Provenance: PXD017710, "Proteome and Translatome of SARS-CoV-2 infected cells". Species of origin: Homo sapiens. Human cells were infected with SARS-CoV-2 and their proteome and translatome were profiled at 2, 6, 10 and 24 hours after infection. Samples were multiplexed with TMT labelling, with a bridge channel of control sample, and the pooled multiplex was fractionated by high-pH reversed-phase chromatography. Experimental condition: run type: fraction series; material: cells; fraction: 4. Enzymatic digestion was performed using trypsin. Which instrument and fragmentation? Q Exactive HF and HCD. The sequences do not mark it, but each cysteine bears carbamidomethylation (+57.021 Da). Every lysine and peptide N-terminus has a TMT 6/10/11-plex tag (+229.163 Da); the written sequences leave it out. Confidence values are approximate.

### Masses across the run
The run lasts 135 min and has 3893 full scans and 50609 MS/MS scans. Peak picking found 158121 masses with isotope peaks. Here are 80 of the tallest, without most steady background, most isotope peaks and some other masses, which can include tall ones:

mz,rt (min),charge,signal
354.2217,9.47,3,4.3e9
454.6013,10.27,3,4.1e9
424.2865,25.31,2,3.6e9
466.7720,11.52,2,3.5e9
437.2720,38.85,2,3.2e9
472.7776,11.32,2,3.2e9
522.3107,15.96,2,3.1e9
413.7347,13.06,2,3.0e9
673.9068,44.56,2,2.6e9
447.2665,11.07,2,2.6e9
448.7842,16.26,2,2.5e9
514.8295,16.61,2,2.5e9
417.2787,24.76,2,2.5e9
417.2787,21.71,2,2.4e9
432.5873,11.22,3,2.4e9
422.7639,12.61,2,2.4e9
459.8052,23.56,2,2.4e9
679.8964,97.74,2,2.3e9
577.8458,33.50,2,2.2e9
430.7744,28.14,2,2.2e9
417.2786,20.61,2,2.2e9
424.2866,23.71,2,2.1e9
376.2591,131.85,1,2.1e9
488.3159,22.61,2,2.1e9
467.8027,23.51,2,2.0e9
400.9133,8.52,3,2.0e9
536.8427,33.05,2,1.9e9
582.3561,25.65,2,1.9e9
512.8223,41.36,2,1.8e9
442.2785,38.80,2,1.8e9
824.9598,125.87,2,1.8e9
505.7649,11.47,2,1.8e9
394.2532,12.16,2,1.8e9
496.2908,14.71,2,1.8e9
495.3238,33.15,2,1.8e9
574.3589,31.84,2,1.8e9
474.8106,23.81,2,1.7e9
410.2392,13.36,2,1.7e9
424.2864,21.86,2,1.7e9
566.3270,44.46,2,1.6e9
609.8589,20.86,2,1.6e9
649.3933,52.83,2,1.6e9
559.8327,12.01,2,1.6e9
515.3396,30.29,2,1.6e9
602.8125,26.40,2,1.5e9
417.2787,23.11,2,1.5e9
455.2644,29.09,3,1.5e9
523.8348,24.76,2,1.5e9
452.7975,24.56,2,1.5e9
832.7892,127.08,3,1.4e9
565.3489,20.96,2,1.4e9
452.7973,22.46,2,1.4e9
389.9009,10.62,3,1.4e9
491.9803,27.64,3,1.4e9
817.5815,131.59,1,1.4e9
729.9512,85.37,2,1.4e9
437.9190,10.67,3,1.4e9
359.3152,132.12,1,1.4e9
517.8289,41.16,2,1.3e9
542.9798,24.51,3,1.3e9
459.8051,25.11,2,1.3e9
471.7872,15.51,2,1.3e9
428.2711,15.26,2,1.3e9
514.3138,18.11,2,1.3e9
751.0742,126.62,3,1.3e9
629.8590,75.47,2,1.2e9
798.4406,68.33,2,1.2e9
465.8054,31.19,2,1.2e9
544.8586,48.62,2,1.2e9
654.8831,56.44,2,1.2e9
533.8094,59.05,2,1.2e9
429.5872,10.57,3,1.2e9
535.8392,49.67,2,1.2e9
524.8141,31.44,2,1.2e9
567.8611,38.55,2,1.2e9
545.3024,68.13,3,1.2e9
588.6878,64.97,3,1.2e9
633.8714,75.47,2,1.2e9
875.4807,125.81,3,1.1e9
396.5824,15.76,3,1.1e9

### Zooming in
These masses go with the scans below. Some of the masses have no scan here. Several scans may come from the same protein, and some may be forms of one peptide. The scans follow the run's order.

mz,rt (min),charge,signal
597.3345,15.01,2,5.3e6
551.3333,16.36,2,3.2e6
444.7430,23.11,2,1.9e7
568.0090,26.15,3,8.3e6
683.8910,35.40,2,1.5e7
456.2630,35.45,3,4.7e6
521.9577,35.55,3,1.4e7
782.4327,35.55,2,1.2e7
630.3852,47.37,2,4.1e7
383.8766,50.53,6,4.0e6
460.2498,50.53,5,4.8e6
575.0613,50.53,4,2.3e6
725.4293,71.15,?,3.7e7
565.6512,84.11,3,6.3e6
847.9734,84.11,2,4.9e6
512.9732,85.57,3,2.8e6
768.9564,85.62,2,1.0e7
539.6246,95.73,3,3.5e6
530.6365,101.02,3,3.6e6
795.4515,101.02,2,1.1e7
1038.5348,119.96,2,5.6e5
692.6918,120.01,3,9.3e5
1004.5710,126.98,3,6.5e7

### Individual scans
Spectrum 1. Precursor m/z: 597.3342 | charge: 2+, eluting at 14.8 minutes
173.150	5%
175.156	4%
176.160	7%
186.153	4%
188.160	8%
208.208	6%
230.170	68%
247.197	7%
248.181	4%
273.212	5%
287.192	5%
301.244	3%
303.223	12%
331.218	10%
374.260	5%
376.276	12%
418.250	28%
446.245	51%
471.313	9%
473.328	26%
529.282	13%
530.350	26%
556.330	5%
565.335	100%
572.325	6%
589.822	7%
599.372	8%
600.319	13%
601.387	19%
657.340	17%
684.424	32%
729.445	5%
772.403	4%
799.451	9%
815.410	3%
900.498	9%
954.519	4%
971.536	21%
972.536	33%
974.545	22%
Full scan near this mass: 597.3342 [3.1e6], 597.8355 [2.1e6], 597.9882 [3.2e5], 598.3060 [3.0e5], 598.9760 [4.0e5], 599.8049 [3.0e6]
Candidates:
1. TDM[Oxidation]AGPK - 0.99
Ions assigned:
376.276,y1
473.328,y2
530.350,y3
601.387,y4
331.218,b1
446.245,b2
684.424,y5-CH4SO
799.451,y6-CH4SO
529.282,b3-CH4SO
600.319,b4-CH4SO
657.340,b5-CH4SO
303.223,a1
418.250,a2
565.335,parent-CH4SO++
230.170,whole tag

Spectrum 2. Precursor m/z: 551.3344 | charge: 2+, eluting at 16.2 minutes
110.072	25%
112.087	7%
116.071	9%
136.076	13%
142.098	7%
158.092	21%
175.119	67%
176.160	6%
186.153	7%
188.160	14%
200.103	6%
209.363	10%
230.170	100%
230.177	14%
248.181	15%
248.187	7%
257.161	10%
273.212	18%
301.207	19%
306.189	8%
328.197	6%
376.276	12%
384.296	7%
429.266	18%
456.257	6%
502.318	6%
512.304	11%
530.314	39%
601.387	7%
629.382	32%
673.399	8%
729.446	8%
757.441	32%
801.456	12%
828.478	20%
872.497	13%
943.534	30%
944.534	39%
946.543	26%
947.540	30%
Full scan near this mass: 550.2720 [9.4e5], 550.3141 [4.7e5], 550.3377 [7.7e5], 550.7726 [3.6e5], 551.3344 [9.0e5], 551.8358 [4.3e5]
Candidates:
1. AQTVQAVR - 0.99
Ions assigned:
175.119,y1
673.399,y6
801.456,y7
301.207,b1
429.266,b2
530.314,b3
629.382,b4
757.441,b5
828.478,b6
158.092,y1-NH3
257.161,y2-NH3
328.197,y3-NH3
456.257,y4-NH3
512.304,b3-H2O
273.212,a1
502.318,a3
601.387,a4
729.446,a5
200.103,internal-QA
112.087,immonium R-NH3
230.170,whole tag

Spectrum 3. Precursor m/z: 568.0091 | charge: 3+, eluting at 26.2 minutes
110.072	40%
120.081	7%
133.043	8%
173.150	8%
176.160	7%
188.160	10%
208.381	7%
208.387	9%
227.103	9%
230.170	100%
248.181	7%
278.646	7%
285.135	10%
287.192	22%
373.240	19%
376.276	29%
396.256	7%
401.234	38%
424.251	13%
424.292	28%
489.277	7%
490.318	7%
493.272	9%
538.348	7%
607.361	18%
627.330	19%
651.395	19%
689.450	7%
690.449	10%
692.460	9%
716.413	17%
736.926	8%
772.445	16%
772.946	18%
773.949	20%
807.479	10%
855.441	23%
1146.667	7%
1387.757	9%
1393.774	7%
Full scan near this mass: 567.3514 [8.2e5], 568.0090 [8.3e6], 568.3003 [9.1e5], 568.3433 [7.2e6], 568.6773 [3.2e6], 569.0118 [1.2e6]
Candidates:
1. GNPEIDNKK - 0.98
Ions assigned:
376.276,y1
424.292,y3++
538.348,y5++
651.395,y7++
287.192,b1
401.234,b2
627.330,b4
855.441,b6
373.240,a2
230.170,whole tag

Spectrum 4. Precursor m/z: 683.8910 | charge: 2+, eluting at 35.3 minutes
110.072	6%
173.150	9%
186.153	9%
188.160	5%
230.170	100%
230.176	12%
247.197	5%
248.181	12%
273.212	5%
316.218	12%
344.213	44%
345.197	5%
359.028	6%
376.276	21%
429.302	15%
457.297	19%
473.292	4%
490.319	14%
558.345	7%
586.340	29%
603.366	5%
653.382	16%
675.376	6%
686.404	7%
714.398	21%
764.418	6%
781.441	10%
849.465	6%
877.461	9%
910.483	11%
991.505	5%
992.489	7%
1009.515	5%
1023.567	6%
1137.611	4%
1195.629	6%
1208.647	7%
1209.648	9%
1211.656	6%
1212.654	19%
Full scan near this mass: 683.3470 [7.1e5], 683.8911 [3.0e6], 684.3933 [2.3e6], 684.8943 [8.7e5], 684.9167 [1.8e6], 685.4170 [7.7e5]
Candidates:
1. NLEQYNK - 0.99
Ions assigned:
376.276,y1
490.319,y2
653.382,y3
781.441,y4
910.483,y5
1023.567,y6
344.213,b1
457.297,b2
586.340,b3
714.398,b4
877.461,b5
991.505,b6
473.292,y2-NH3
764.418,y4-NH3
316.218,a1
429.302,a2
558.345,a3
686.404,a4
849.465,a5
675.376,parent-NH3++
230.170,whole tag

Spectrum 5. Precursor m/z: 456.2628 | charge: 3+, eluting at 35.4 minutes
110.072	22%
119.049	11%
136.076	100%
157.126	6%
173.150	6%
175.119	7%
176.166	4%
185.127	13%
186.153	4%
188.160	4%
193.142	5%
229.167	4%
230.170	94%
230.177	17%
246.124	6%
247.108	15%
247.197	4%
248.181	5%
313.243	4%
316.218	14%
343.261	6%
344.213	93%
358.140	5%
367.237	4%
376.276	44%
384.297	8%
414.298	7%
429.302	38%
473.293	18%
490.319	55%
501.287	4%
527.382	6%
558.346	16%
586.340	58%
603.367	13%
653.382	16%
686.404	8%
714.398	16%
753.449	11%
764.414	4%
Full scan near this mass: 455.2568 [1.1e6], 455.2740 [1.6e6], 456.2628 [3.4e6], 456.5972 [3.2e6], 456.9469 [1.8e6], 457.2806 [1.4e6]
Same neutral mass as scan 4, at another charge and at about the same time. Shared peaks include that scan's b1, b3, b4, y1, y2 and y3.
Candidates:
1. NLEQYNK - 0.98
Ions assigned:
376.276,y1
490.319,y2
653.382,y3
344.213,b1
586.340,b3
714.398,b4
473.293,y2-NH3
764.414,y4-NH3
316.218,a1
429.302,a2
558.346,a3
686.404,a4
136.076,immonium Y
230.170,whole tag

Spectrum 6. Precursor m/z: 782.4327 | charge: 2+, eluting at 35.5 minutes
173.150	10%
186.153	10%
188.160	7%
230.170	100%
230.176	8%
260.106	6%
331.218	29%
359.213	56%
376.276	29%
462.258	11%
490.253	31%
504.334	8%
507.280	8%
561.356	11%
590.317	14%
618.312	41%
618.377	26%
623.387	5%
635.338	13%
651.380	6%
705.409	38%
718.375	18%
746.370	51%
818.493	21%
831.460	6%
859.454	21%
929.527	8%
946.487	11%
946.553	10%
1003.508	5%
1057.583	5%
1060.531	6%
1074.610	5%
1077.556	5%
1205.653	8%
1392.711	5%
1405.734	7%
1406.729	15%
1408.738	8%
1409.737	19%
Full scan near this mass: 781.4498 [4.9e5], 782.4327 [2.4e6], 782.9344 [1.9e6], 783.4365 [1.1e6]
Candidates:
1. EMQQLSGGQK - 0.99
Ions assigned:
376.276,y1
504.334,y2
561.356,y3
618.377,y4
705.409,y5
818.493,y6
946.553,y7
1074.610,y8
1205.653,y9
359.213,b1
490.253,b2
618.312,b3
746.370,b4
859.454,b5
946.487,b6
1003.508,b7
1060.531,b8
929.527,y7-NH3
1057.583,y8-NH3
331.218,a1
462.258,a2
590.317,a3
718.375,a4
831.460,a5
260.106,internal-MQ
230.170,whole tag

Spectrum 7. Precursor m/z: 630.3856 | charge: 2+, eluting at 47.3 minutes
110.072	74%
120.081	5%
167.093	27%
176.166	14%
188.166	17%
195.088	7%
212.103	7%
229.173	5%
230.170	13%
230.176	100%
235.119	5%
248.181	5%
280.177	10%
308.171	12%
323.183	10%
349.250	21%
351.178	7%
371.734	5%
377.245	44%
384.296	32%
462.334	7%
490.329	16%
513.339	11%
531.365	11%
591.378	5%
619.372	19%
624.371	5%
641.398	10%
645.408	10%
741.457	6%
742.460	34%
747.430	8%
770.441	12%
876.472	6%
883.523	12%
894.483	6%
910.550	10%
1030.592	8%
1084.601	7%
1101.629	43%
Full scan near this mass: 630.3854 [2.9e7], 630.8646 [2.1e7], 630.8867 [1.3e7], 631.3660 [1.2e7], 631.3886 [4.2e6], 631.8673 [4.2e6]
Candidates: unidentified

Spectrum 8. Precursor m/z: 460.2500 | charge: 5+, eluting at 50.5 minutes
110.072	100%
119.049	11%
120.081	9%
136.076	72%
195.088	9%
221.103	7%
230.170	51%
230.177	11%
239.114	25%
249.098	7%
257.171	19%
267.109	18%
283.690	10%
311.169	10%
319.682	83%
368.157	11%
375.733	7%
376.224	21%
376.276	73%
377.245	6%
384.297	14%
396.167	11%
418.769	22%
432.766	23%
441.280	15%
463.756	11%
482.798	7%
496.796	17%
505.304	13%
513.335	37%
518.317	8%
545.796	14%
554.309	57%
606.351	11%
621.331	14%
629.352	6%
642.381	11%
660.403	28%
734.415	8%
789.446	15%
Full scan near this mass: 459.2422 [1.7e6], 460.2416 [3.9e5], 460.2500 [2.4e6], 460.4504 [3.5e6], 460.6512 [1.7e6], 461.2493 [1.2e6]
Candidates:
1. HRDILQDYTHEFHK - 0.99
Ions assigned:
376.276,y1
513.335,y2
257.171,y2++
660.403,y3
789.446,y4
463.756,y5++
319.682,b3++
376.224,b4++
432.766,b5++
496.796,b6++
554.309,b7++
621.331,b3-NH3
311.169,b3-NH3++
734.415,b4-NH3
545.796,b7-NH3++
221.103,internal-TH-H2O
239.114,internal-TH
249.098,internal-HE-H2O
267.109,internal-HE
368.157,internal-THE
110.072,immonium H
120.081,immonium F
136.076,immonium Y
230.170,whole tag

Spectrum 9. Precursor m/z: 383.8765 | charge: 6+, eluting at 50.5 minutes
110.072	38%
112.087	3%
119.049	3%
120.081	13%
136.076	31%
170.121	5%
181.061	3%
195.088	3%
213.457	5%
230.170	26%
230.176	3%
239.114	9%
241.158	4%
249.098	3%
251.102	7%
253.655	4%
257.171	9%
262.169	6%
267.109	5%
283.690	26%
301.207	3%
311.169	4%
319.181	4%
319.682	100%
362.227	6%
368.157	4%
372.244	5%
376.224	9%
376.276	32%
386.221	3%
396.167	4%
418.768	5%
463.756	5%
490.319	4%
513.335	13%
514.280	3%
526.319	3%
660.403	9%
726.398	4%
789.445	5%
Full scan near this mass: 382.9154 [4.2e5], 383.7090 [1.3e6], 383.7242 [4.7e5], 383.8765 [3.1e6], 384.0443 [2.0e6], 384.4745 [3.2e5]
Candidates:
1. HRDILQDYTHEFHK as its M+1 isotope - 0.99
Ions assigned:
376.276,y1
513.335,y2
257.171,y2++
660.403,y3
789.445,y4
463.756,y5++
514.280,y6++
262.169,b2++
319.682,b3++
213.457,b3+++
376.224,b4++
386.221,y4-H2O++
253.655,b2-NH3++
311.169,b3-NH3++
239.114,internal-TH
249.098,internal-HE-H2O
267.109,internal-HE
368.157,internal-THE
110.072,immonium H
112.087,immonium R-NH3
120.081,immonium F
136.076,immonium Y
230.170,whole tag

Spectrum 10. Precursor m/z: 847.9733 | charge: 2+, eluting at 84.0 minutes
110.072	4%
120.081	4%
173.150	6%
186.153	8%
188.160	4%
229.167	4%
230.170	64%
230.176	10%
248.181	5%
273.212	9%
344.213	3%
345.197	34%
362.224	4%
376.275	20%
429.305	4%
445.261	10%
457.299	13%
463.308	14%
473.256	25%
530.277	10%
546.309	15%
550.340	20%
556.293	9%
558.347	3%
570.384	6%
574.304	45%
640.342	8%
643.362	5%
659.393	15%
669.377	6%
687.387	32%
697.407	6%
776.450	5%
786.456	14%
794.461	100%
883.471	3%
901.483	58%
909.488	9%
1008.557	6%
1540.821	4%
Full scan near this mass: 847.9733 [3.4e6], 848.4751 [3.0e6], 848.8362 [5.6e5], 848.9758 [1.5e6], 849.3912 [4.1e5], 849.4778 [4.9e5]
Candidates:
1. DQTIVDPFSSK - 0.99
Ions assigned:
376.275,y1
463.308,y2
550.340,y3
697.407,y4
794.461,y5
909.488,y6
1008.557,y7
345.197,b1
473.256,b2
574.304,b3
687.387,b4
786.456,b5
901.483,b6
776.450,y5-H2O
556.293,b3-H2O
669.377,b4-H2O
883.471,b6-H2O
445.261,a2
546.309,a3
659.393,a4
120.081,immonium F
230.170,whole tag

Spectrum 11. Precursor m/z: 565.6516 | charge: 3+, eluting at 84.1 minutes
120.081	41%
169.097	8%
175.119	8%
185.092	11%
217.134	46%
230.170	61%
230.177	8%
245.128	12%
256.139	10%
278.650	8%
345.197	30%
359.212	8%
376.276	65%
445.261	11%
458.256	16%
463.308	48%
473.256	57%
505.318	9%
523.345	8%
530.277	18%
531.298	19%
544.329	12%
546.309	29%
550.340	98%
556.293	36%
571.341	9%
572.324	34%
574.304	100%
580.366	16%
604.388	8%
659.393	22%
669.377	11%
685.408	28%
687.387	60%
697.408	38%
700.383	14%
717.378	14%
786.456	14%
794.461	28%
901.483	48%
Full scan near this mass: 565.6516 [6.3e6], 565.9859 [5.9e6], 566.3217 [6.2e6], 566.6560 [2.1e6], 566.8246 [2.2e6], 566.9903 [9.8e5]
The same neutral mass as scan 10, in a different charge state and at about the same time. Recurring here: scan 10's b4, b5, b6, y1, y2, y3, y4 and y5.
Candidates:
1. DQTIVDPFSSK - 0.99
Ions assigned:
376.276,y1
463.308,y2
550.340,y3
697.408,y4
794.461,y5
345.197,b1
473.256,b2
574.304,b3
687.387,b4
786.456,b5
901.483,b6
556.293,b3-H2O
669.377,b4-H2O
445.261,a2
546.309,a3
659.393,a4
217.134,internal-PF-CO
245.128,internal-PF
120.081,immonium F
230.170,whole tag

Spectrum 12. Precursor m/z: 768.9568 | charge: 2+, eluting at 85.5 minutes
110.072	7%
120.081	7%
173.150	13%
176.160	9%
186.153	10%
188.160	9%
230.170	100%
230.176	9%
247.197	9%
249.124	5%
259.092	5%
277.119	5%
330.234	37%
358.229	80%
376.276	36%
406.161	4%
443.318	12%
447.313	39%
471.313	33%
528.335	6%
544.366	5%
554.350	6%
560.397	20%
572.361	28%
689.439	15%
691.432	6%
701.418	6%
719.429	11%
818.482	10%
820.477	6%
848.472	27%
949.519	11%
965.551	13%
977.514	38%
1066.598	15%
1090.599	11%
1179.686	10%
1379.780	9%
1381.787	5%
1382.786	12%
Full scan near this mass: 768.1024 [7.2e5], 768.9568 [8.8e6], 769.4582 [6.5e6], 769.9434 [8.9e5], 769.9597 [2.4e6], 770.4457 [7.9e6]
Candidates:
1. QLTFEEIAK - 0.99
Ions assigned:
376.276,y1
447.313,y2
560.397,y3
689.439,y4
818.482,y5
965.551,y6
1066.598,y7
1179.686,y8
358.229,b1
471.313,b2
572.361,b3
719.429,b4
848.472,b5
977.514,b6
1090.599,b7
554.350,b3-H2O
701.418,b4-H2O
330.234,a1
443.318,a2
544.366,a3
691.432,a4
820.477,a5
949.519,a6
249.124,internal-TF
259.092,internal-EE
277.119,internal-FE
406.161,internal-FEE
120.081,immonium F
230.170,whole tag

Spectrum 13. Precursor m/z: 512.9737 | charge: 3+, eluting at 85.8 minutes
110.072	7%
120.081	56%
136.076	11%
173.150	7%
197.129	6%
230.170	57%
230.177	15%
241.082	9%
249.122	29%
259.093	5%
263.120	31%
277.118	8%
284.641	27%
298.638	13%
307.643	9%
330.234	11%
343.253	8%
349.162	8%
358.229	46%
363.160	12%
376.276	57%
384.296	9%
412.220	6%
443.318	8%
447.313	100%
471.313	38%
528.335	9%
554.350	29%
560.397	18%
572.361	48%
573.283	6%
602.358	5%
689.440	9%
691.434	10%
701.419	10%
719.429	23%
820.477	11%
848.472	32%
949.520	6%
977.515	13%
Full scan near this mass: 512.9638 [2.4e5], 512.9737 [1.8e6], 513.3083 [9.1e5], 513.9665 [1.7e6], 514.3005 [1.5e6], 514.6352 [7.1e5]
Same neutral mass as scan 12, at another charge and at about the same time. Recurring here: scan 12's b3, b4, b5, b6, y1, y2, y3 and y4.
Candidates:
1. QLTFEEIAK - 0.99
Ions assigned:
376.276,y1
447.313,y2
560.397,y3
689.440,y4
358.229,b1
471.313,b2
572.361,b3
719.429,b4
848.472,b5
977.515,b6
554.350,b3-H2O
701.419,b4-H2O
330.234,a1
443.318,a2
691.434,a4
820.477,a5
949.520,a6
241.082,internal-EE-H2O
249.122,internal-TF
259.093,internal-EE
277.118,internal-FE
120.081,immonium F
230.170,whole tag

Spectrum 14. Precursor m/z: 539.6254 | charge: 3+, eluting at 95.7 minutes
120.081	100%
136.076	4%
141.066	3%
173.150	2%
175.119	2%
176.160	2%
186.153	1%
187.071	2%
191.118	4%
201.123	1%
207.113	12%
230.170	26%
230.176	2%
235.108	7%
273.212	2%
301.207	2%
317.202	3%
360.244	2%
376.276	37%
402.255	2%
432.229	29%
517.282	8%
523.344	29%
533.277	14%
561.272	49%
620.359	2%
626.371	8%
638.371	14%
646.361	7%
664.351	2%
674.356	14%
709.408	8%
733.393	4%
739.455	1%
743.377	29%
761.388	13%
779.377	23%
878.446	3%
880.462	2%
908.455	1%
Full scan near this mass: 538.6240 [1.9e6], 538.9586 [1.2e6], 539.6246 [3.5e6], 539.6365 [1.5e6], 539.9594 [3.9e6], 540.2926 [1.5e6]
Candidates:
1. SDEISFADFK - 0.99
Ions assigned:
376.276,y1
523.344,y2
638.371,y3
709.408,y4
317.202,b1
432.229,b2
561.272,b3
674.356,b4
761.388,b5
908.455,b6
620.359,y3-H2O
743.377,b5-H2O
533.277,a3
646.361,a4
733.393,a5
880.462,a6
187.071,internal-AD
201.123,internal-IS
207.113,internal-SF-CO
235.108,internal-SF
120.081,immonium F
230.170,whole tag

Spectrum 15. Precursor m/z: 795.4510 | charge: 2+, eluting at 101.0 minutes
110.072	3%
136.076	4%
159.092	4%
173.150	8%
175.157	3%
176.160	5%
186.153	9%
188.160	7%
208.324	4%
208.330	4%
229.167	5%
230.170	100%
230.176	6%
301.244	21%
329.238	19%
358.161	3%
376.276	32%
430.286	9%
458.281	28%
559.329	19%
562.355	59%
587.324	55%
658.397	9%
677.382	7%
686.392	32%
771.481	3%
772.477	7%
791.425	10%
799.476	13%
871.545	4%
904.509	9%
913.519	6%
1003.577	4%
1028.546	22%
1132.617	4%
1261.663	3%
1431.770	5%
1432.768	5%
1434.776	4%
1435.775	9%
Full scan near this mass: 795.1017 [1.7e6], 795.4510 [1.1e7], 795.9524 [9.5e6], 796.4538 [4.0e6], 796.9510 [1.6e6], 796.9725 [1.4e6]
Candidates:
1. VEEVLNDWK - 0.99
Ions assigned:
376.276,y1
562.355,y2
677.382,y3
791.425,y4
904.509,y5
1003.577,y6
1132.617,y7
1261.663,y8
329.238,b1
458.281,b2
587.324,b3
686.392,b4
799.476,b5
913.519,b6
1028.546,b7
301.244,a1
430.286,a2
559.329,a3
658.397,a4
771.481,a5
358.161,internal-EEV
159.092,immonium W
230.170,whole tag

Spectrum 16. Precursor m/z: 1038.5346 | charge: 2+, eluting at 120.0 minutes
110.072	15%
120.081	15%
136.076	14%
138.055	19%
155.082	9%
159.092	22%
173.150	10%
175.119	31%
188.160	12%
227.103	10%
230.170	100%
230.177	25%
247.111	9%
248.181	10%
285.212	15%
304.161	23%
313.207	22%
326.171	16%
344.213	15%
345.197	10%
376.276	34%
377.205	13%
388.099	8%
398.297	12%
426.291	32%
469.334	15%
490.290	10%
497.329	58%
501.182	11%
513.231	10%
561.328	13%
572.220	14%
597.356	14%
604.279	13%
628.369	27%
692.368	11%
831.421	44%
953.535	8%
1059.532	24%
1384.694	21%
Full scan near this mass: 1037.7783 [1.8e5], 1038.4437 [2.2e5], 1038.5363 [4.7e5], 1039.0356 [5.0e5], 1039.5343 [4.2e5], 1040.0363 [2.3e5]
Candidates:
1. M[Oxidation]LAMPIDLDTLSPEER - 0.99
Ions assigned:
175.119,y1
304.161,y2
831.421,y7
1059.532,y9
1384.694,y12
377.205,b1
490.290,b2
561.328,b3
692.368,b4
513.231,y4-NH3
426.291,b2-CH4SO
497.329,b3-CH4SO
628.369,b4-CH4SO
953.535,b7-CH4SO
326.171,internal-PID
230.170,whole tag

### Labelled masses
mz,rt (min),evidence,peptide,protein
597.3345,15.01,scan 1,TDM[Oxidation]AGPK,CBR1
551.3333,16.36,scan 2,AQTVQAVR,PHRF1
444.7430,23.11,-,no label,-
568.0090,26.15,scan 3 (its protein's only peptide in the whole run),GNPEIDNKK,RNASEH2B (rests on one peptide)
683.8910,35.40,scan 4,NLEQYNK,SMC3
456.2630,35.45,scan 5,NLEQYNK,SMC3
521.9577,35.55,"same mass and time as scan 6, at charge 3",EMQQLSGGQK,SMC3
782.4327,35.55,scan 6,EMQQLSGGQK,SMC3
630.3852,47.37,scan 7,no label,-
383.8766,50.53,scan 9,HRDILQDYTHEFHK as its M+1 isotope,GOSR1
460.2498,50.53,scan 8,HRDILQDYTHEFHK,GOSR1
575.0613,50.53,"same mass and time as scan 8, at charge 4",HRDILQDYTHEFHK,GOSR1
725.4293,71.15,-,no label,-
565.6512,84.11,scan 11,DQTIVDPFSSK,SMC3
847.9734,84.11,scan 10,DQTIVDPFSSK,SMC3
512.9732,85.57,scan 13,QLTFEEIAK,PSMD13
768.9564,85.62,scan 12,QLTFEEIAK,PSMD13
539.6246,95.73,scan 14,SDEISFADFK,RAB3GAP1
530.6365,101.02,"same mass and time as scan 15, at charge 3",VEEVLNDWK,RAB3GAP1
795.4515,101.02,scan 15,VEEVLNDWK,RAB3GAP1
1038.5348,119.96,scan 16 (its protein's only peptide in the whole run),M[Oxidation]LAMPIDLDTLSPEER,MRPL55 (rests on one peptide)
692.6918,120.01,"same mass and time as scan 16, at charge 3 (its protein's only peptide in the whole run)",M[Oxidation]LAMPIDLDTLSPEER,MRPL55 (rests on one peptide)
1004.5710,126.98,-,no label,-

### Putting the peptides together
- Scans 4, 5, 6, 10 and 11: 3 peptides of Structural maintenance of chromosomes protein 3 (SMC3, Q9UQE7). These scans cover residues 16-26, 430-436 and 1111-1120 of its 1217 residues.
- Scans 14 and 15: 2 peptides of Rab3 GTPase-activating protein catalytic subunit (RAB3GAP1, Q15042). These scans cover residues 30-38 and 62-71 of its 981 residues.